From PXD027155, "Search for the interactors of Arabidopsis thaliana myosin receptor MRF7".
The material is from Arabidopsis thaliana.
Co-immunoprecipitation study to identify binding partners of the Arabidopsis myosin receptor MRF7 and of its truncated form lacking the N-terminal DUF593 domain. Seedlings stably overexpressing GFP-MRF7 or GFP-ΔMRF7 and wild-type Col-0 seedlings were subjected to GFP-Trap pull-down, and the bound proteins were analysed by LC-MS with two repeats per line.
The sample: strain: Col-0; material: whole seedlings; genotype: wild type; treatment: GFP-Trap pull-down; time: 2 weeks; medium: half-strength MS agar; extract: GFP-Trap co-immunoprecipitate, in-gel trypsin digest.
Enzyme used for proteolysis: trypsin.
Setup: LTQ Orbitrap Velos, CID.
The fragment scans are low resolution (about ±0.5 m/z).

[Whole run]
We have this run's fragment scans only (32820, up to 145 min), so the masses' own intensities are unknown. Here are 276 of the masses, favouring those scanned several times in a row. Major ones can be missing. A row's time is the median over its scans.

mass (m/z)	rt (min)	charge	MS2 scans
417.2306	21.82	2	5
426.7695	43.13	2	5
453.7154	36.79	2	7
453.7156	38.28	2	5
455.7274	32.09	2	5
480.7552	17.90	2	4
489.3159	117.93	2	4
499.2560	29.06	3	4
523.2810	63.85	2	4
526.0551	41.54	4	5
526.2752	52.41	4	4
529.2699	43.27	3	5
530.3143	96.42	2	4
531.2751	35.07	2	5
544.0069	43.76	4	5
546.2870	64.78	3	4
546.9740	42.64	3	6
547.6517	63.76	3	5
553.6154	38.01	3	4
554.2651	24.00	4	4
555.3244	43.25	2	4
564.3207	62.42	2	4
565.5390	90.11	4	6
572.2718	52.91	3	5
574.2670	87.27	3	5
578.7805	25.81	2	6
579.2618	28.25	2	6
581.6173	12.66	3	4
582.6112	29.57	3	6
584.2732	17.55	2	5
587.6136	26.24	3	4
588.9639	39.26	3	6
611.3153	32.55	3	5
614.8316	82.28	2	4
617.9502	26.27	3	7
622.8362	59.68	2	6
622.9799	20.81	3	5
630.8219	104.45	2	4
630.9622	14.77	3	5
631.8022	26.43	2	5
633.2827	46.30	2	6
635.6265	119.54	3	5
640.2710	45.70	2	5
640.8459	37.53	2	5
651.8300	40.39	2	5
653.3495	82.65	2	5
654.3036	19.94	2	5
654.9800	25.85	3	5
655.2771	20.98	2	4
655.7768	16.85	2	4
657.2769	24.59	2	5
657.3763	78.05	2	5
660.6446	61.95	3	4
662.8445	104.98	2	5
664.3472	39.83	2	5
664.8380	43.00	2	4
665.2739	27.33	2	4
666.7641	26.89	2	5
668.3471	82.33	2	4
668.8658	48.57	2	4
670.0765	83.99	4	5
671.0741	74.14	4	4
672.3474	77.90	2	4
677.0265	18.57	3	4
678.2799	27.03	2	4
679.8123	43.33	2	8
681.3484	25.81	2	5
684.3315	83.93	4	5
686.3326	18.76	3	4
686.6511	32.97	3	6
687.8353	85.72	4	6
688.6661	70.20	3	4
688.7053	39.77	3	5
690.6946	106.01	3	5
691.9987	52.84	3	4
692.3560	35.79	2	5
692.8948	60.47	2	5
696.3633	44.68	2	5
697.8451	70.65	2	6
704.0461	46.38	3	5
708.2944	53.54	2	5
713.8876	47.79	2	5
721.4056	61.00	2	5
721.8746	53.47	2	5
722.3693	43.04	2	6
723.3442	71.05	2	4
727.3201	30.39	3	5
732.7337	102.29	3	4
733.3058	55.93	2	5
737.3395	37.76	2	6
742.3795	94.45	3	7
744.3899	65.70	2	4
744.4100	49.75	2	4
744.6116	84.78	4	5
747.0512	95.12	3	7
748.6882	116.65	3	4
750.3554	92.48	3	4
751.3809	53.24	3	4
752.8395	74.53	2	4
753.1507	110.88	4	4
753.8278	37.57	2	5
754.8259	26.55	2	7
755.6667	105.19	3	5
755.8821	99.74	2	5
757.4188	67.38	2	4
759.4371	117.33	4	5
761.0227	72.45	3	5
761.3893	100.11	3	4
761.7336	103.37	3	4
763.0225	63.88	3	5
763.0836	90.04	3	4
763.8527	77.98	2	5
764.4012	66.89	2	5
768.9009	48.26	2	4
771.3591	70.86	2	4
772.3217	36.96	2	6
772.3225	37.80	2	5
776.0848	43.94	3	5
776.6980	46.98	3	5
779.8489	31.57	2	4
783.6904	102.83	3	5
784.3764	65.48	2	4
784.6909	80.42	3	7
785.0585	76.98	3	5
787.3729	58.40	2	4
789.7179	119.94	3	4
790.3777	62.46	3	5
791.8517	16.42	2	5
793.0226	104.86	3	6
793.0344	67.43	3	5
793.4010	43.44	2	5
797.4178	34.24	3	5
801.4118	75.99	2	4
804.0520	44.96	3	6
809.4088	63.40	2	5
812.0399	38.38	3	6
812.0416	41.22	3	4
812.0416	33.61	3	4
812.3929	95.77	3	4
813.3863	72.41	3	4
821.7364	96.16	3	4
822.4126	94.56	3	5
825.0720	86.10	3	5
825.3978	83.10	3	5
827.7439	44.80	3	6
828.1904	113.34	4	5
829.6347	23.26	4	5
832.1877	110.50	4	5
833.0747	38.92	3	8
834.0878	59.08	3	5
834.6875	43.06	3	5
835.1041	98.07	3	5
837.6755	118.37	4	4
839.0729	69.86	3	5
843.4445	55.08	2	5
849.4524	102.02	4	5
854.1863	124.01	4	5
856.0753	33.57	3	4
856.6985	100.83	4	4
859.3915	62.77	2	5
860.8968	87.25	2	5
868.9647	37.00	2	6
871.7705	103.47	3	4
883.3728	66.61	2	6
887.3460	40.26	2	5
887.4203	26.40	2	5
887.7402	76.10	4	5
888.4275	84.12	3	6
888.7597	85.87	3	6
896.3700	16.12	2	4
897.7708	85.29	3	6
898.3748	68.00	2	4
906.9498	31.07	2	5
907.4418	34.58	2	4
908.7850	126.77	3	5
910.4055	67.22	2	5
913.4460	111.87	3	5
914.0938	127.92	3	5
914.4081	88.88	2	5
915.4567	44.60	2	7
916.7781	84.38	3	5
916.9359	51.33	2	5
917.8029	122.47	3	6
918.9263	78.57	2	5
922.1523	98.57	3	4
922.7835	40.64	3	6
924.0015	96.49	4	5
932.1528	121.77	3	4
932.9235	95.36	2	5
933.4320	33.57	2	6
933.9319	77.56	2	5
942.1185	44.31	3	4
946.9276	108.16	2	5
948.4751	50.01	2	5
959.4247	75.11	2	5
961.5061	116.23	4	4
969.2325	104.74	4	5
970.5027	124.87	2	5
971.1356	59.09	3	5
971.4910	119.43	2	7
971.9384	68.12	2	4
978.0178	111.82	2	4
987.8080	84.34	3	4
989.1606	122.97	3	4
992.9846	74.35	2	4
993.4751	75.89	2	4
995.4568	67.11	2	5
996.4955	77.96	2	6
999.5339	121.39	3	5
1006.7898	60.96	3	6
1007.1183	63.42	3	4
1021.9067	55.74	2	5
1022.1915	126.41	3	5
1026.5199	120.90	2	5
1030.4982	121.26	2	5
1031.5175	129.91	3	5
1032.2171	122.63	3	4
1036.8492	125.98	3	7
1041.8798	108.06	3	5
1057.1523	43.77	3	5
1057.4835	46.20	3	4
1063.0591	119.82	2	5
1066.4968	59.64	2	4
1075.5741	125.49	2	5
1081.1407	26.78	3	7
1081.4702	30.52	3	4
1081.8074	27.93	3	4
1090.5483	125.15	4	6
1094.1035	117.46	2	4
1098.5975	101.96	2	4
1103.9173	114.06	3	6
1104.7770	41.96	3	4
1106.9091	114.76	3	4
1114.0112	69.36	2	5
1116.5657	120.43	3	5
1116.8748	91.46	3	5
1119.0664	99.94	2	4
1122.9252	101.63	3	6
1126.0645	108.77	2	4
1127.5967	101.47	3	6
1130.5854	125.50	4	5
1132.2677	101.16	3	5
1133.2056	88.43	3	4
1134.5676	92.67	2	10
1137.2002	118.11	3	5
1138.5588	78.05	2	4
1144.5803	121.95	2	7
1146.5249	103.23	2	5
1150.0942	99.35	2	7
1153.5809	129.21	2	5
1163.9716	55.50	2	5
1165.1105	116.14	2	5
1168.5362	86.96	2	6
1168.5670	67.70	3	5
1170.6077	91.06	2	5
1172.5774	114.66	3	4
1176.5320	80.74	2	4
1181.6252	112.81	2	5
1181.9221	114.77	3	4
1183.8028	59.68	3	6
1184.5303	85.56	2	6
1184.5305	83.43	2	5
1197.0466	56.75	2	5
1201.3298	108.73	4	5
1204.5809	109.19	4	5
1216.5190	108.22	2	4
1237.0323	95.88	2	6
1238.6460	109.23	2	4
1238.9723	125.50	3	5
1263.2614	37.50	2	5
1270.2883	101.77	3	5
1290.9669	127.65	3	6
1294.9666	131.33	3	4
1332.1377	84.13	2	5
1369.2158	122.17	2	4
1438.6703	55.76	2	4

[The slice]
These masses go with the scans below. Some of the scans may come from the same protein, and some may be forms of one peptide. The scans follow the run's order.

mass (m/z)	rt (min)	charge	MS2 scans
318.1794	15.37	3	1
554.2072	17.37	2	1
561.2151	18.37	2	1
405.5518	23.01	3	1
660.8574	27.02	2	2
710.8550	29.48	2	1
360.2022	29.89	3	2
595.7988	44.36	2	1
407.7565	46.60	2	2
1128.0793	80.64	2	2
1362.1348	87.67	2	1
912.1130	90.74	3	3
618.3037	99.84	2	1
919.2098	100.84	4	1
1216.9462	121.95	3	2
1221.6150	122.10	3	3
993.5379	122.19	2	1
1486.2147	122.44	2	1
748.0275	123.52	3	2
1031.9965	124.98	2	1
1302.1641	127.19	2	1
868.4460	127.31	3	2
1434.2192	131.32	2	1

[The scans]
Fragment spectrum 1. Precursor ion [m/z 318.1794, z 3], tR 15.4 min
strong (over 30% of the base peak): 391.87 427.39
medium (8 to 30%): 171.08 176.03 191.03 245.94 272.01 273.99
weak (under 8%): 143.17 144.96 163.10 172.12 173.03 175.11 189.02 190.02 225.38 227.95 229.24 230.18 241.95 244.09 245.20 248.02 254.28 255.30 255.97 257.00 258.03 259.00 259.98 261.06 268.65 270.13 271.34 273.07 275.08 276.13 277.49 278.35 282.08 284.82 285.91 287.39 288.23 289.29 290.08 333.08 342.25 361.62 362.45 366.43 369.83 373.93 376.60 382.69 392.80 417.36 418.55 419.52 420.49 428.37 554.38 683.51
Assignments: 417.36: y3 +LER, 554.38: y4 +H, 342.25: y5(2+) +E, 391.87: y6(2+) +V, 427.39: y7(2+) +A, 171.08: b2 +VA, 191.03: b4-H2O(2+), 143.17: a2
Hits:
1) VAVEHLER 80%
2) VAVEHEIR 10%
Different peptides fit this precursor.

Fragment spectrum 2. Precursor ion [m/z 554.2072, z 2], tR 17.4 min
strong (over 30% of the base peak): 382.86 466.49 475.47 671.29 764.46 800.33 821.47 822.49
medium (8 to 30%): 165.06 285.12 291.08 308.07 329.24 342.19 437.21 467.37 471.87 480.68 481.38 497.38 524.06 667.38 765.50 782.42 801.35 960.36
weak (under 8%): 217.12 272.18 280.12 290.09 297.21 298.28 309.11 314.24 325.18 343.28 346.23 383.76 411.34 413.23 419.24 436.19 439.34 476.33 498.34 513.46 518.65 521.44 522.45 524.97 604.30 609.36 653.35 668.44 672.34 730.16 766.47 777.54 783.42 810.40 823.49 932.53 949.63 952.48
Assignments: 298.28: y3 +AAH, 413.23: y4 +D, 671.29: y6 +EE, 800.33: y7 +E, 960.36: y8 +C(cam), 480.68: y8(2+), 308.07: b2 +FC(cam), 437.21: b3 +E, 810.40: b6 +EED, 952.48: b8 +AA, 653.35: y6-H2O, 471.87: y8-H2O(2+), 290.09: b2-H2O, 419.24: b3-H2O, 782.42: y7-H2O or a6, 672.34: y6+i, 801.35: y7+i
Hits:
1) FC(cam)EEEDAAH 99%
Source protein: Glycine cleavage system H protein 3, mitochondrial (GDH3, Q9LQL0) (or a close relative)

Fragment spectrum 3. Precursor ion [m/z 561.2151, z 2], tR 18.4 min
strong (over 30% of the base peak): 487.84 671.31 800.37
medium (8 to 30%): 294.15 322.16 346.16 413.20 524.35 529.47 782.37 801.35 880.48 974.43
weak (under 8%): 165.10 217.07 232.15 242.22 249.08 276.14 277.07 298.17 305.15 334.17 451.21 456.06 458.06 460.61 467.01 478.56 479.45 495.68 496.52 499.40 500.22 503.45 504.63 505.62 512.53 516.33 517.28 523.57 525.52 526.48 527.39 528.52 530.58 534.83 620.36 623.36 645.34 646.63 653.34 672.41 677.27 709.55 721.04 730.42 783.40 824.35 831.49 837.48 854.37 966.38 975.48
Against scan 2, the neutral mass is about 14.02 Da heavier. Recurring here: that scan's y3, y4, y6 and y7. Moved by the same mass: scan 2's b2 to 322.16, b3 to 451.21, b6 to 824.35, b8 to 966.38, y8 to 974.43.
Assignments: 298.17: y3 +AAH, 413.20: y4 +D, 671.31: y6 +EE, 800.37: y7 +E, 974.43: y8 +C(pam), 487.84: y8(2+), 322.16: b2 +FC(pam), 451.21: b3 +E, 824.35: b6 +EED, 966.38: b8 +AA, 524.35: y5-H2O, 653.34: y6-H2O, 782.37: y7-H2O, 294.15: a2, 525.52: y5-H2O+i, 672.41: y6+i, 783.40: y7-H2O+i, 801.35: y7+i, 975.48: y8+i
Hits:
1) FC(pam)EEEDAAH 90%
Source protein: Glycine cleavage system H protein 3, mitochondrial (GDH3, Q9LQL0) (or a close relative)

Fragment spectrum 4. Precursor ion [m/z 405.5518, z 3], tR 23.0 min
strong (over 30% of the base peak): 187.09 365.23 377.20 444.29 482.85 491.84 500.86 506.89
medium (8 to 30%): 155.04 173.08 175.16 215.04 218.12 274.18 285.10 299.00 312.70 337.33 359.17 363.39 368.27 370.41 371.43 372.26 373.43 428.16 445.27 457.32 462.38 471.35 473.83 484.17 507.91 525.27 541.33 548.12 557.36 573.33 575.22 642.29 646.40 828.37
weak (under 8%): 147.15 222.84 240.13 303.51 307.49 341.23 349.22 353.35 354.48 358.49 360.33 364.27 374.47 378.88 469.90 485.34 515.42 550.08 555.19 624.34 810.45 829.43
Assignments: 175.16: y1 +R, 274.18: y2 +V, 428.16: b5, 624.34: b7 +VP, 312.70: b7(2+), 377.20: b8(2+) +E, 471.35: b10(2+) +ST, 444.29: y4-H2O, 573.33: y5-H2O, 506.89: y10-H2O(2+), 368.27: b8-H2O(2+), 462.38: y4 or b10-H2O(2+), 445.27: y4-H2O+i
Hits:
1) LAGEGVPESTVR 98%
Source protein: MAPKKK19 (At5g67080, A0A178UB74)

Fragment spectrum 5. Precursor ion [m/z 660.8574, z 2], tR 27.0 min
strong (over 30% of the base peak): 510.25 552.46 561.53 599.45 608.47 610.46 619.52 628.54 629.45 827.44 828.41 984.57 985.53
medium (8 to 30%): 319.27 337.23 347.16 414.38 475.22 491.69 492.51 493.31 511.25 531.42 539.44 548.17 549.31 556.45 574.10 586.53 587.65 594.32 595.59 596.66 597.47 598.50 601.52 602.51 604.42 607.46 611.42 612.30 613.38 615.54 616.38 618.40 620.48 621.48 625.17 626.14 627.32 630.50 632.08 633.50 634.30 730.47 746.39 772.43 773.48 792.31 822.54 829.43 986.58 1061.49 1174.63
Assignments: 586.53: y6, 772.43: y7 +W, 984.57: y9 +PD, 561.53: y10(2+) +H, 337.23: b3 +KAH, 549.31: b5 +PD, 822.54: b7 +WS, 1061.49: b10 +PAA, 1174.63: b11 +I, 319.27: b3-H2O, 531.42: b5-H2O or b10(2+), 773.48: y7+i, 985.53: y9+i
Hits:
1) KAHPDWSPAAIK 99%
Source protein: Subtilisin-like protease SBT1.4 (SBT1.4, Q9LVJ1)

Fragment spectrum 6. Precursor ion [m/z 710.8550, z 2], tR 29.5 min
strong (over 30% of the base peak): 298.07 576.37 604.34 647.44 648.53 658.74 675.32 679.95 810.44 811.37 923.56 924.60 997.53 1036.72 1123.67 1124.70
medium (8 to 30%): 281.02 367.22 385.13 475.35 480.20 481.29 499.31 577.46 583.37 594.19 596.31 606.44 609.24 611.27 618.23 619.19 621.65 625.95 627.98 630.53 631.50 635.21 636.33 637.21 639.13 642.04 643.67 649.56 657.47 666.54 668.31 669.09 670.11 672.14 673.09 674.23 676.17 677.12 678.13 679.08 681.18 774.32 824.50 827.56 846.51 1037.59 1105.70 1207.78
Assignments: 475.35: y5, 576.37: y6 +T, 647.44: y7 +A, 810.44: y8 +Y, 923.56: y9 +I, 1036.72: y10 +I, 1123.67: y11 +S, 298.07: b2 +C(cam)H, 385.13: b3 +S, 611.27: b5 +II, 774.32: b6 +Y, 1105.70: y11-H2O, 367.22: b3-H2O, 480.20: b4-H2O, 583.37: a5, 577.46: y6+i, 811.37: y8+i, 924.60: y9+i, 1037.59: y10+i, 1124.70: y11+i
Hits:
1) C(cam)HSIIYATGATAR 99%
Source protein: NADPH-dependent thioredoxin reductase 3 (NTRC, O22229)

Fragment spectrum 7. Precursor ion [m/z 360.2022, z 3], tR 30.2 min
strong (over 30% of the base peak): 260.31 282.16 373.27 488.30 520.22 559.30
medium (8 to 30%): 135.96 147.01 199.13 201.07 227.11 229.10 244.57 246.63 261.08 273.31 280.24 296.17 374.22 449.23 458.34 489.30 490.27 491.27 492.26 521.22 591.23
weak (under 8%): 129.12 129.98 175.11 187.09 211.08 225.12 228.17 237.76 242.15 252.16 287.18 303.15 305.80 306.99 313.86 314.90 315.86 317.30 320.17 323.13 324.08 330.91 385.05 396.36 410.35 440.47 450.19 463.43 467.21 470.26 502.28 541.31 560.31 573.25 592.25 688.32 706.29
Assignments: 147.01: y1 +K, 260.31: y2 +I, 373.27: y3 +L, 488.30: y4 +D, 244.57: y4(2+), 559.30: y5 +A, 280.24: y5(2+), 315.86: y6(2+) +A, 320.17: b2 +YR, 449.23: b3 +E, 520.22: b4 +A, 591.23: b5 +A, 296.17: b5(2+), 706.29: b6 +D, 129.12: y1-H2O, 242.15: y2-H2O, 303.15: b2-NH3, 573.25: b5-H2O, 688.32: b6-H2O, 135.96: imm(Y), 450.19: b3+i, 489.30: y4+i, 521.22: b4+i, 560.31: y5+i, 592.25: b5+i
Hits:
1) YREAADLIK 99%
Source protein: Ribulose bisphosphate carboxylase/oxygenase activase, chloroplastic (RCA, P10896)

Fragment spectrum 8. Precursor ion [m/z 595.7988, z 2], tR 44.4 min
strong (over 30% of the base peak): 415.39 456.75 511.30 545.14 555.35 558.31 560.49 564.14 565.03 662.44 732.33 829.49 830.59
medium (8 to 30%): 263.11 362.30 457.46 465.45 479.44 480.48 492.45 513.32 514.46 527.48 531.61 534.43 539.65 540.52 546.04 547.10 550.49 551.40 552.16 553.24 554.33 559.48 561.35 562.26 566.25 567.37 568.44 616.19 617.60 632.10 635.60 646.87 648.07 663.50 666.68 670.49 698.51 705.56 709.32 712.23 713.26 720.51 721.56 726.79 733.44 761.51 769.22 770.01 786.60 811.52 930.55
Assignments: 564.14: y5, 732.33: y7 +PA, 829.49: y8 +P, 415.39: y8(2+), 930.55: y9 +T, 514.46: y10(2+) +P, 362.30: b3 +YPT, 733.44: y7+i, 830.59: y8+i
Hits:
1) YPTPPAVC(pam)SGK 70%
Source protein: Catalase-2 (CAT2, P25819), if the peptide is right

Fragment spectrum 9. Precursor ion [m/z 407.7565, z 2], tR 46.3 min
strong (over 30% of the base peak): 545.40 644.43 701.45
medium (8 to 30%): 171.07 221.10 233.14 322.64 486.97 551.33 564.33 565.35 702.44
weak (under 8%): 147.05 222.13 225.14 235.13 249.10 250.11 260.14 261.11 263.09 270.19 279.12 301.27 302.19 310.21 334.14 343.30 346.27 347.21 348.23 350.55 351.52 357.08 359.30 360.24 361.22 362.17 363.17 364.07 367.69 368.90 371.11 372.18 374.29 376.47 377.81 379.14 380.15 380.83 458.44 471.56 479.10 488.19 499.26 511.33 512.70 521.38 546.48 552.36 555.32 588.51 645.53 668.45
Assignments: 147.05: y1 +K, 260.14: y2 +I, 359.30: y3 +V, 545.40: y5 +GE, 644.43: y6 +V, 322.64: y6(2+), 701.45: y7 +G, 171.07: b2 +IG, 270.19: b3 +V, 555.32: b6 +GEV, 668.45: b7 +I, 546.48: y5+i, 645.53: y6+i, 702.44: y7+i
Hits:
1) IGVGEVIK 99%
Source protein: Peptidyl-prolyl cis-trans isomerase FKBP13, chloroplastic (FKBP13, Q9SCY2)

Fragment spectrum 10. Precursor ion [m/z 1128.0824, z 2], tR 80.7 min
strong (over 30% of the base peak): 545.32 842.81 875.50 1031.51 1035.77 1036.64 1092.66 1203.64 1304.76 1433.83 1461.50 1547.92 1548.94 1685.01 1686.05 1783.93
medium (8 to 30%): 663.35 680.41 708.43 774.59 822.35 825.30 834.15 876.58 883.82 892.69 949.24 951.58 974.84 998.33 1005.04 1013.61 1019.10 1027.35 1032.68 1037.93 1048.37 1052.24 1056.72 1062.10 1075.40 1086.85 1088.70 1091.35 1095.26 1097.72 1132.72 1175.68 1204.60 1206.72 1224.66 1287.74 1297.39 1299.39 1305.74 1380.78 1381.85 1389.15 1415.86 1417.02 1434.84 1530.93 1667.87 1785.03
Assignments: 545.32: y5, 875.50: y8 +TND, 1031.51: y10 +GV, 1132.72: y11 +T, 1203.64: y12 +A, 1304.76: y13 +T, 1433.83: y14 +E, 1547.92: y15 +N, 1685.01: y16 +H, 842.81: y16(2+), 1783.93: y17 +V, 892.69: y17(2+), 949.24: y18(2+) +I, 1092.66: y20(2+) +IC(pam), 708.43: b6, 822.35: b7 +N, 951.58: b8 +E, 1224.66: b11 +TAT, 1380.78: b13 +GV, 1013.61: y10-H2O, 1287.74: y13-NH3, 1415.86: y14-H2O, 1667.87: y16-NH3, 1206.72: b11-H2O, 680.41: a6, 774.59: y7 or y15(2+), 876.58: y8+i, 1032.68: y10+i, 1204.60: y12+i, 1305.74: y13+i, 1381.85: b13+i, 1434.84: y14+i, 1548.94: y15+i, 1686.05: y16+i, 1785.03: y17+i
Hits:
1) AIC(pam)IVHNETATGVTNDISAVR 75%
Source protein: Serine--glyoxylate aminotransferase (AGT1, Q56YA5), if the peptide is right

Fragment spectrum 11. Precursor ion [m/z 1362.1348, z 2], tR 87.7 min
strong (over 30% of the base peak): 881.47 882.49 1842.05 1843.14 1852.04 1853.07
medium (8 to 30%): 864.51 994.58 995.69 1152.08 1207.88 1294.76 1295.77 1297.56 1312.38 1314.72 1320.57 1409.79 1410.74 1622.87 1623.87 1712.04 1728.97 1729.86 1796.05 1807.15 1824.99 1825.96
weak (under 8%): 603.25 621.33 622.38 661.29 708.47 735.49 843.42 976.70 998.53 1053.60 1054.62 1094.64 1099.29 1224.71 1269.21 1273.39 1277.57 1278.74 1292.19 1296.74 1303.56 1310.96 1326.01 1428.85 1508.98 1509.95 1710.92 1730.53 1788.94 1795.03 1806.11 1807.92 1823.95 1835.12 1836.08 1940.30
Assignments: 621.33: y5, 881.47: y7 +PY, 994.58: y8 +L, 1207.88: y10 +NV, 1294.76: y11 +S, 1409.79: y12 +D, 1508.98: y13 +V, 1622.87: y14 +N, 1795.03: y16 +GD, 1852.04: y17 +G, 1428.85: b15, 1728.97: b18 +SNV, 1842.05: b19 +L, 603.25: y5-H2O, 864.51: y7-NH3, 1710.92: b18-H2O, 1712.04: b18-NH3, 1823.95: b19-H2O, 1824.99: b19-NH3, 843.42: a9, 882.49: y7+i, 995.69: y8+i, 1509.95: y13+i, 1623.87: y14+i, 1729.86: b18+i, 1825.96: b19-NH3+i, 1843.14: b19+i, 1853.07: y17+i
Hits:
1) ATTEQSGPVGGDNVDSNVLPYC(cam)SINK picked at isotope +1 45%
2) ATTEQSGPVGGDN(deam)VDSNVLPYC(cam)SINK 30%
The 1 Da shift has two readings: isotope or deamidation.
Source protein: PGR5-like protein 1A, chloroplastic (PGRL1A, Q8H112), if the peptide is right

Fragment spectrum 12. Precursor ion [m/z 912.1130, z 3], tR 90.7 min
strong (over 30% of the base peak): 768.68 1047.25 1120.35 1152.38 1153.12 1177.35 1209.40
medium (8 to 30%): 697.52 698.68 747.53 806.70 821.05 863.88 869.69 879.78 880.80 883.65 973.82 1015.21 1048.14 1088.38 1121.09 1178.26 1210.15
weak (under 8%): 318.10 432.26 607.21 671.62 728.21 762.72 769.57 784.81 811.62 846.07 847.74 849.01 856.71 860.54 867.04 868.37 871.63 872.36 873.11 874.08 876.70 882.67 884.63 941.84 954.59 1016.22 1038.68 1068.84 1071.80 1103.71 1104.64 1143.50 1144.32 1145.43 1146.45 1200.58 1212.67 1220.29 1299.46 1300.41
Assignments: 883.65: y8, 954.59: y9 +A, 1068.84: y10 +N, 1212.67: y12 +SG, 671.62: y13(2+) +E, 728.21: y14(2+) +L, 821.05: y16(2+) +GE, 856.71: y17(2+) +A, 1047.25: y20(2+) +M(diox)MS, 1152.38: y22(2+) +PI, 768.68: y22(3+), 1209.40: y23(2+) +N, 806.70: y23(3+), 318.10: b3 +M(ox)GI, 432.26: b4 +N, 697.52: y6 or b13(2+), 884.63: y8+i
Hits:
1) M(ox)GINPIM(diox)MSAGELESGNAGEPAKLIR 50%
2) M(ox)GINPIMM(diox)SAGELESGNAGEPAKLIR 40%
The fragments leave the site open.
Source protein: Ribulose bisphosphate carboxylase/oxygenase activase, chloroplastic (RCA, P10896)

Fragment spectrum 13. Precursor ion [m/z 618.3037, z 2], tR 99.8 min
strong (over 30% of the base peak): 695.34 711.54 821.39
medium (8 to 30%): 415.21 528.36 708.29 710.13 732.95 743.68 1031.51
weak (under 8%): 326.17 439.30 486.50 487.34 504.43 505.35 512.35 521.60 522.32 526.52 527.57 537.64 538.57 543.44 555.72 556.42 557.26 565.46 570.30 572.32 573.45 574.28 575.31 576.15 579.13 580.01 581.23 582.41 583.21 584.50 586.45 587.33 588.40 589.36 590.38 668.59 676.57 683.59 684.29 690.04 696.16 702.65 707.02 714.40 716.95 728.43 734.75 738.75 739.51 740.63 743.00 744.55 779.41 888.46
Assignments: 415.21: y4, 528.36: y5 +L, 728.43: y7 +GE(me), 888.46: y8 +C(cam), 708.29: b6, 821.39: b7 +L, 1031.51: b9 +PL
Hits:
1) IYAC(cam)GE(me)LPLDA 60%
Source protein: Peptidyl-prolyl cis-trans isomerase CYP20-3, chloroplastic (CYP20-3, P34791), if the peptide is right

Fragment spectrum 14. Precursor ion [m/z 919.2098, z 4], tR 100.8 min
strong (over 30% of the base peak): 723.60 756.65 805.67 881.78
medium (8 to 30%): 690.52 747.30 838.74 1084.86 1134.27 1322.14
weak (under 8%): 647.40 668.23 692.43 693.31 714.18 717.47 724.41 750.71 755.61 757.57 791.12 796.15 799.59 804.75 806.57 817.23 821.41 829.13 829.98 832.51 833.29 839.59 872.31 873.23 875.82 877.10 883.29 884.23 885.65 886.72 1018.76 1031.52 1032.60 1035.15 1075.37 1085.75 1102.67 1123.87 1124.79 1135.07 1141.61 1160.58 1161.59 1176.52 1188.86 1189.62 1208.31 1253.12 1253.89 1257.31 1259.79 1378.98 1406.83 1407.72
Assignments: 692.43: y7, 821.41: y8 +E, 1031.52: y10 +LP, 1160.58: y11 +E, 1259.79: y12 +V, 1406.83: y13 +F, 690.52: b20(3+), 1084.86: b21(2+) +V, 723.60: b21(3+), 1134.27: b22(2+) +V, 756.65: b22(3+), 805.67: b23(3+) +F, 838.74: b24(3+) +V, 1322.14: b25(2+) +E, 881.78: b25(3+), 693.31: y7+i, 1032.60: y10+i, 1161.59: y11+i
Hits:
1) HEGSVATIGITDHAQDHLGEVVFVELPEANSSVSK picked at isotope +1 45%
2) HEGSVATIGITDHAQ(deam)DHLGEVVFVELPEANSSVSK 30%
The 1 Da shift has two readings: isotope or deamidation.
Source protein: Glycine cleavage system H protein 3, mitochondrial (GDH3, Q9LQL0), if the peptide is right

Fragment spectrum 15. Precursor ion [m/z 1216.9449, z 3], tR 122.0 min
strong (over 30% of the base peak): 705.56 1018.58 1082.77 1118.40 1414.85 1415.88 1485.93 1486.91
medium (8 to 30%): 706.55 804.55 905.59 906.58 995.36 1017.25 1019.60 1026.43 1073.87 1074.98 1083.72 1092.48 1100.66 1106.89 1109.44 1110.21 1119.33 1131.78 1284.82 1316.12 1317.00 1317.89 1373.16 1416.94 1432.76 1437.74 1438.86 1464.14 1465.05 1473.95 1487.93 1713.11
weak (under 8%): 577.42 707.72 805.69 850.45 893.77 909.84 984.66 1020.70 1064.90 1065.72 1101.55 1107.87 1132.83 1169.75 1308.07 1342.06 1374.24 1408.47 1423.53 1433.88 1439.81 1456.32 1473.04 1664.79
Assignments: 577.42: y5, 705.56: y7 +GA, 804.55: y8 +V, 905.59: y9 +T, 1018.58: y10 +L, 1131.78: y11 +I, 1317.89: y12 +W, 1414.85: y13 +P, 1485.93: y14 +A, 1713.11: y16 +NI, 1106.89: y21(2+), 1169.75: b12, 1437.74: b15 +GPN, 1026.43: b21(2+), 1082.77: b22(2+) +I, 1118.40: b23(2+) +A, 1316.12: b26(2+) +PWI, 1373.16: b27(2+) +L, 1423.53: b28(2+) +T, 1473.04: b29(2+) +V, 984.66: y19-H2O(2+), 1017.25: b21-H2O(2+), 706.55: y7+i, 805.69: y8+i, 906.58: y9+i, 1019.60: y10+i, 1132.83: y11+i, 1415.88: y13+i, 1438.86: b15+i, 1486.91: y14+i
Hits:
1) HGIVVSC(cam)SAGNSGPNPETATNIAPWILTVGASTVDR 90%
Source protein: Subtilisin-like protease SBT1.4 (SBT1.4, Q9LVJ1)

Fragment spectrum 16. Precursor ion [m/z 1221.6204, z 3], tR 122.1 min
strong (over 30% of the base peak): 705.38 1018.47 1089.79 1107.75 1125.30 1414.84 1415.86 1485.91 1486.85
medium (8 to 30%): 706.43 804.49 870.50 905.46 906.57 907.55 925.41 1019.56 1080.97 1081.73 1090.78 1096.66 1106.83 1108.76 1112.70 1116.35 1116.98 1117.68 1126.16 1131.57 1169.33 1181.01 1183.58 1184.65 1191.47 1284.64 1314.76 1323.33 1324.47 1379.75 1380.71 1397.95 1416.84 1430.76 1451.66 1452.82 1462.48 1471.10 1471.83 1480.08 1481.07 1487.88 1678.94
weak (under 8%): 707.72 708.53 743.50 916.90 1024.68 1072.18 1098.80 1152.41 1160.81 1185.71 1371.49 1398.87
Assignments: 705.38: y7, 804.49: y8 +V, 905.46: y9 +T, 1018.47: y10 +L, 1131.57: y11 +I, 1414.84: y13 +PW, 1485.91: y14 +A, 743.50: y14(2+), 1106.83: y21(2+), 1284.64: y25(2+), 1096.66: b11, 1183.58: b12 +S, 1451.66: b15 +GPN, 1089.79: b22(2+), 1125.30: b23(2+) +A, 1323.33: b26(2+) +PWI, 1379.75: b27(2+) +L, 1480.08: b29(2+) +TV, 925.41: b9 or b19(2+), 706.43: y7+i, 906.57: y9+i, 1019.56: y10+i, 1415.86: y13+i, 1452.82: b15+i, 1486.85: y14+i
Hits:
1) HGIVVSC(pam)SAGNSGPNPETATNIAPWILTVGASTVDR 30%
Source protein: Subtilisin-like protease SBT1.4 (SBT1.4, Q9LVJ1), if the peptide is right

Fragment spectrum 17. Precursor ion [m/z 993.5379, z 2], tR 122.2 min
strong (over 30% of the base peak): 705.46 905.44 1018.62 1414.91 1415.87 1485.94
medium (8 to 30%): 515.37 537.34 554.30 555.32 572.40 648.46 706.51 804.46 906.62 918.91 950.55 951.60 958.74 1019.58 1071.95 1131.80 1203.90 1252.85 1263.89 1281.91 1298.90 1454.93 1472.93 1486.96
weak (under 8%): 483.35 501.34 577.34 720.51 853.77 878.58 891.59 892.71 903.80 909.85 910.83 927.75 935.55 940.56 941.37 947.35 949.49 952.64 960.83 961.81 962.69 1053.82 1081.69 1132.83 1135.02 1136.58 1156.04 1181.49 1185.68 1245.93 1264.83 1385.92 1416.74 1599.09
Against scan 15, this peptide measures about 1662.75 Da lighter. Shared peaks include scan 15's y5, y7, y8, y9, y10, y11, y13 and y14.
Assignments: 577.34: y5, 648.46: y6 +A, 705.46: y7 +G, 804.46: y8 +V, 905.44: y9 +T, 1018.62: y10 +L, 1131.80: y11 +I, 1414.91: y13 +PW, 1485.94: y14 +A, 1599.09: y15 +I, 501.34: b5, 572.40: b6 +A, 1081.69: b10, 1281.91: b12 +TV, 483.35: b5-H2O, 554.30: b6-H2O, 950.55: b9-H2O, 951.60: b9-NH3, 1263.89: b12-H2O, 940.56: a9, 706.51: y7+i, 906.62: y9+i, 952.64: b9-NH3+i, 1019.58: y10+i, 1132.83: y11+i, 1415.87: y13+i, 1486.96: y14+i
Hits:
1) TATNIAPWILTVGASTVDR 99%
Source protein: Subtilisin-like protease SBT1.4 (SBT1.4, Q9LVJ1)

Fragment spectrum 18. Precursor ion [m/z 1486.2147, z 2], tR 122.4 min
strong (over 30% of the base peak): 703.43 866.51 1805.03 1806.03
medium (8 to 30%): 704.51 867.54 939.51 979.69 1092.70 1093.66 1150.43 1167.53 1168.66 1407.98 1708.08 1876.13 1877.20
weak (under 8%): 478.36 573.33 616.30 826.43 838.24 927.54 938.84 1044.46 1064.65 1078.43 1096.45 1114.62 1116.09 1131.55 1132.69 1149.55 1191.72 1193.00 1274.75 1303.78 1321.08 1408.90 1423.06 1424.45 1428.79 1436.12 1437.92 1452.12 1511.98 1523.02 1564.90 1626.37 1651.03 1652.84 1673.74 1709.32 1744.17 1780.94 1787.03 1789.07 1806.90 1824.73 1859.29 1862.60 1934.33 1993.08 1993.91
Assignments: 478.36: y4, 703.43: y6 +PQ, 866.51: y7 +Y, 979.69: y8 +L, 1092.70: y9 +I, 1191.72: y10 +V, 1407.98: y12 +SE, 1523.02: y13 +D, 1651.03: y14 +Q, 1708.08: y15 +G, 1805.03: y16 +P, 1876.13: y17 +A, 1168.66: y22(2+), 1096.45: b10, 1167.53: b11 +A, 1303.78: y11-NH3, 1787.03: y16-H2O, 1078.43: b10-H2O, 1149.55: b11-H2O, 1150.43: b11-NH3, 704.51: y6+i, 867.54: y7+i, 1093.66: y9+i, 1408.90: y12+i, 1806.03: y16+i, 1877.20: y17+i
Hits:
1) WNYDGSSTGQAPGQDSEVILYPQAIFK 99%
Source protein: Glutamine synthetase cytosolic isozyme 1-2 (GLN1-2, Q8LCE1)

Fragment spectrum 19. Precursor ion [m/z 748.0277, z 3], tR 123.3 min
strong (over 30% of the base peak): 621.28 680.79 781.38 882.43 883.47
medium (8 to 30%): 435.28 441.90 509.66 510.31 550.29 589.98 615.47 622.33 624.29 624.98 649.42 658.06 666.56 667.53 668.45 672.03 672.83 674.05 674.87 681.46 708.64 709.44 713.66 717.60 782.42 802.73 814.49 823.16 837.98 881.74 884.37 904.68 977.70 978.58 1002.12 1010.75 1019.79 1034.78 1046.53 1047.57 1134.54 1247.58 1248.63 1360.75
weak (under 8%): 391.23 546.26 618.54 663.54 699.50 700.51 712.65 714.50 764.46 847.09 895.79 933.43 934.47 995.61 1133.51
Assignments: 435.28: y3 +FLR, 550.29: y4 +D, 621.28: y5 +A, 781.38: y6 +C(cam), 391.23: y6(2+), 882.43: y7 +T, 441.90: y7(2+), 995.61: y8 +L, 881.74: y15(2+), 1019.79: y17(2+) +FE, 933.43: b8, 1046.53: b9 +I, 1133.51: b10 +S, 1247.58: b11 +N, 624.29: b11(2+), 1360.75: b12 +L, 680.79: b12(2+), 847.09: b15(2+) +TC(cam)A, 904.68: b16(2+) +D, 1034.78: b18(2+) +FL, 764.46: y6-NH3, 546.26: y9-H2O(2+), 589.98: y10-H2O(2+), 615.47: b11-H2O(2+), 672.03: b12-H2O(2+), 837.98: b15-H2O(2+), 622.33: y5+i, 782.42: y6+i, 883.47: y7+i, 1047.57: b9+i, 1248.63: b11+i
Hits:
1) GFFEVTHDISNLTC(cam)ADFLR 99%
Source protein: Catalase-2 (CAT2, P25819) (or a close relative)

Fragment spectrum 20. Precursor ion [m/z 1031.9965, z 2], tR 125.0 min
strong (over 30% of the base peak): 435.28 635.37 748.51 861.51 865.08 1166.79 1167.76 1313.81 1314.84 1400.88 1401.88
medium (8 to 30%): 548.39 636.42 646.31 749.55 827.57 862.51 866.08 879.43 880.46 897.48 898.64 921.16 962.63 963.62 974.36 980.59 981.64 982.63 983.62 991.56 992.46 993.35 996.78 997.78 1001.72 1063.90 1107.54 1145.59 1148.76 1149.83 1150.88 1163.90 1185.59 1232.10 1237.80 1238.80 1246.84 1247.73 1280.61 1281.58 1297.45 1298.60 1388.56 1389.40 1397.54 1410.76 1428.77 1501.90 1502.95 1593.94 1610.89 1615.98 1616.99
Assignments: 435.28: y5, 548.39: y6 +I, 635.37: y7 +S, 748.51: y8 +L, 861.51: y9 +I, 962.63: y10 +T, 1166.79: y12 +FG, 1313.81: y13 +F, 1400.88: y14 +S, 1501.90: y15 +T, 1615.98: y16 +N, 897.48: b8, 1428.77: b13, 1148.76: y12-H2O, 646.31: b6-NH3, 879.43: b8-H2O, 1185.59: b11-NH3, 1410.76: b13-H2O, 1610.89: b15-H2O, 636.42: y7+i, 749.55: y8+i, 963.62: y10+i, 1167.76: y12+i, 1314.84: y13+i, 1401.88: y14+i, 1502.95: y15+i, 1616.99: y16+i
Hits:
1) C(cam)GTENTSFFGTILSISSGGK 99%
Source protein: PGR5-like protein 1A, chloroplastic (PGRL1A, Q8H112)

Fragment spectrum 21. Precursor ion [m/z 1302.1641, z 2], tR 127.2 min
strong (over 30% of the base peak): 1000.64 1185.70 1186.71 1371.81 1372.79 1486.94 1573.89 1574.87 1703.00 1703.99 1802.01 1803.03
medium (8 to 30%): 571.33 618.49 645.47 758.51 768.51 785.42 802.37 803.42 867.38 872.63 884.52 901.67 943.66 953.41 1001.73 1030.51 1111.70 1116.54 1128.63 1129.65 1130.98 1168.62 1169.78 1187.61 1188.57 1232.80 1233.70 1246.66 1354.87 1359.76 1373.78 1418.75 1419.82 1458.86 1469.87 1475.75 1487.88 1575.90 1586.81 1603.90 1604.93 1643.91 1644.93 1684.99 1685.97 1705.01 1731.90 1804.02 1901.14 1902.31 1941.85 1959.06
Assignments: 645.47: y6, 758.51: y7 +L, 872.63: y8 +N, 943.66: y9 +A, 1000.64: y10 +G, 1128.63: y11 +Q, 1185.70: y12 +G, 1371.81: y13 +W, 1486.94: y14 +D, 1573.89: y15 +S, 1703.00: y16 +E, 1802.01: y17 +V, 1901.14: y18 +V, 802.37: b7, 1030.51: b9 +VE, 1232.80: b11 +SD, 1418.75: b12 +W, 1475.75: b13 +G, 1603.90: b14 +Q, 1731.90: b16 +GA, 1959.06: b18 +NL, 1111.70: y11-NH3, 1469.87: y14-NH3, 571.33: b5-NH3, 785.42: b7-NH3, 884.52: b8-NH3, 1586.81: b14-NH3, 1643.91: b15-NH3, 901.67: b8 or y17(2+), 1001.73: y10+i, 1129.65: y11+i, 1186.71: y12+i, 1233.70: b11+i, 1372.79: y13+i, 1419.82: b12+i, 1487.88: y14+i, 1574.87: y15+i, 1604.93: b14+i, 1703.99: y16+i, 1803.03: y17+i, 1902.31: y18+i
Hits:
1) LNFNVDVVESDWGQGANLQVLASK 99%
Source protein: Serine--glyoxylate aminotransferase (AGT1, Q56YA5)

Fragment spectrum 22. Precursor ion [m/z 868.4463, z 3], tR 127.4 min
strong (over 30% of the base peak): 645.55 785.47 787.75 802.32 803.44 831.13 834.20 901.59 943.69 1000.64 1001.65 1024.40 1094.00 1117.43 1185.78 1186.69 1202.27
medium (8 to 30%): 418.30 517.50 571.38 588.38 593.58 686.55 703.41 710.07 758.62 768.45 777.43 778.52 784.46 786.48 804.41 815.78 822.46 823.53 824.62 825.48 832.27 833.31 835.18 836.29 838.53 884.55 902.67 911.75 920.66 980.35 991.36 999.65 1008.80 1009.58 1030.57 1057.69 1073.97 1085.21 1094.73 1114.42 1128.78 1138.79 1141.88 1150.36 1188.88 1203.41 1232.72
Same neutral mass as scan 21, at another charge and at about the same time. Shared peaks include that scan's b9, b11, y6, y7, y9, y10 and y11.
Assignments: 418.30: y4, 517.50: y5 +V, 645.55: y6 +Q, 758.62: y7 +L, 943.69: y9 +AN, 1000.64: y10 +G, 1128.78: y11 +Q, 593.58: y12(2+) +G, 686.55: y13(2+) +W, 787.75: y15(2+) +SD, 1008.80: y19(2+), 1188.88: y22(2+) +FNV, 588.38: b5, 703.41: b6 +D, 1030.57: b9 +VVE, 1232.72: b11 +SD, 710.07: b12(2+) +W, 802.32: b14(2+) +GQ, 831.13: b15(2+) +G, 980.35: b18(2+) +ANL, 1094.00: b20(2+) +QV, 1150.36: b21(2+) +L, 571.38: b5-NH3, 784.46: b7-H2O, 785.47: b7-NH3, 884.55: b8-NH3, 901.59: b8 or y17(2+), 1185.78: y12 or b22(2+), 786.48: b7-NH3+i, 1001.65: y10+i
Hits:
1) LNFNVDVVESDWGQGANLQVLASK 99%
Source protein: Serine--glyoxylate aminotransferase (AGT1, Q56YA5)

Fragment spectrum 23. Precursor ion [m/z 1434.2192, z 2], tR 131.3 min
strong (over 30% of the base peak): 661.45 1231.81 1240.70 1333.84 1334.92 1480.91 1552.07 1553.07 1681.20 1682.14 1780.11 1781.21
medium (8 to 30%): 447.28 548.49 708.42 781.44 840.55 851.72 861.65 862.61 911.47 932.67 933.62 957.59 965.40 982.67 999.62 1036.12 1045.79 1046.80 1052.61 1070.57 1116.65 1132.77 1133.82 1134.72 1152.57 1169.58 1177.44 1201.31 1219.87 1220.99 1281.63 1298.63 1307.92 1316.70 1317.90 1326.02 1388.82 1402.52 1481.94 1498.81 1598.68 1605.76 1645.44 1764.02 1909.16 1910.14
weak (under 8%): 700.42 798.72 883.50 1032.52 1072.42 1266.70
Assignments: 447.28: y4, 548.49: y5 +T, 661.45: y6 +I, 861.65: y8 +SL, 932.67: y9 +A, 1045.79: y10 +L, 1132.77: y11 +S, 1219.87: y12 +S, 1333.84: y13 +N, 1480.91: y14 +F, 1552.07: y15 +A, 1681.20: y16 +E, 1780.11: y17 +V, 1909.16: y18 +E, 1316.70: b12, 840.55: b8-H2O, 1070.57: b10-H2O, 1169.58: b11-H2O, 1298.63: b12-H2O, 862.61: y8+i, 933.62: y9+i, 1133.82: y11+i, 1220.99: y12+i, 1481.94: y14+i, 1553.07: y15+i, 1682.14: y16+i, 1781.21: y17+i, 1910.14: y18+i
Hits:
1) LSTSPEENTEVEAFNSSLASLITSVNK 99%
Source protein: Thylakoid lumenal 16.5 kDa protein, chloroplastic (At4g02530, O22773)

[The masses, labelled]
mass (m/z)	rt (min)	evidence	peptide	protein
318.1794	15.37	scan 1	VAVEHLER (uncertain)	-
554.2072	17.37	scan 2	FC(cam)EEEDAAH	GDH3 (or a close relative)
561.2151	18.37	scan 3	FC(pam)EEEDAAH	GDH3 (or a close relative)
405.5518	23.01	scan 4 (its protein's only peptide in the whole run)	LAGEGVPESTVR	MAPKKK19 (A0A178UB74) (rests on one peptide)
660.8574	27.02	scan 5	KAHPDWSPAAIK	SBT1.4
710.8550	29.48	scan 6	C(cam)HSIIYATGATAR	NTRC
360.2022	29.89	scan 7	YREAADLIK	RCA
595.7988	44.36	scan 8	YPTPPAVC(pam)SGK (uncertain)	CAT2, if the peptide is right
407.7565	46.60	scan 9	IGVGEVIK	FKBP13
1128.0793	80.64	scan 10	AIC(pam)IVHNETATGVTNDISAVR (uncertain)	AGT1, if the peptide is right
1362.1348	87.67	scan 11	ATTEQSGPVGGDNVDSNVLPYC(cam)SINK picked at isotope +1 (only a guess)	PGRL1A, if the peptide is right
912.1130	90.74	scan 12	M(ox)GINPIM(diox)MSAGELESGNAGEPAKLIR (site uncertain)	RCA
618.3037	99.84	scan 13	IYAC(cam)GE(me)LPLDA (uncertain)	CYP20-3, if the peptide is right
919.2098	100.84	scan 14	HEGSVATIGITDHAQDHLGEVVFVELPEANSSVSK picked at isotope +1 (only a guess)	GDH3, if the peptide is right
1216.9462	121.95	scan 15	HGIVVSC(cam)SAGNSGPNPETATNIAPWILTVGASTVDR	SBT1.4
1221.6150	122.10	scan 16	HGIVVSC(pam)SAGNSGPNPETATNIAPWILTVGASTVDR (only a guess)	SBT1.4, if the peptide is right
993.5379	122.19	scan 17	TATNIAPWILTVGASTVDR	SBT1.4
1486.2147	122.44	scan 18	WNYDGSSTGQAPGQDSEVILYPQAIFK	GLN1-2
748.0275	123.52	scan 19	GFFEVTHDISNLTC(cam)ADFLR	CAT2 (or a close relative)
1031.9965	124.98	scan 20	C(cam)GTENTSFFGTILSISSGGK	PGRL1A
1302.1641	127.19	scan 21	LNFNVDVVESDWGQGANLQVLASK	AGT1
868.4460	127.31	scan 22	LNFNVDVVESDWGQGANLQVLASK	AGT1
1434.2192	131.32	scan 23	LSTSPEENTEVEAFNSSLASLITSVNK	At4g02530

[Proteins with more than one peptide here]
- Scans 5, 15 and 17: 3 peptides of Subtilisin-like protease SBT1.4 (SBT1.4, Q9LVJ1). These scans cover residues 311-346 and 561-572 of its 777 residues. Scan 16 may belong here too.
- Scans 7 and 12: 2 peptides of Ribulose bisphosphate carboxylase/oxygenase activase, chloroplastic (RCA, P10896). These scans cover residues 182-207 and 210-218 of its 474 residues.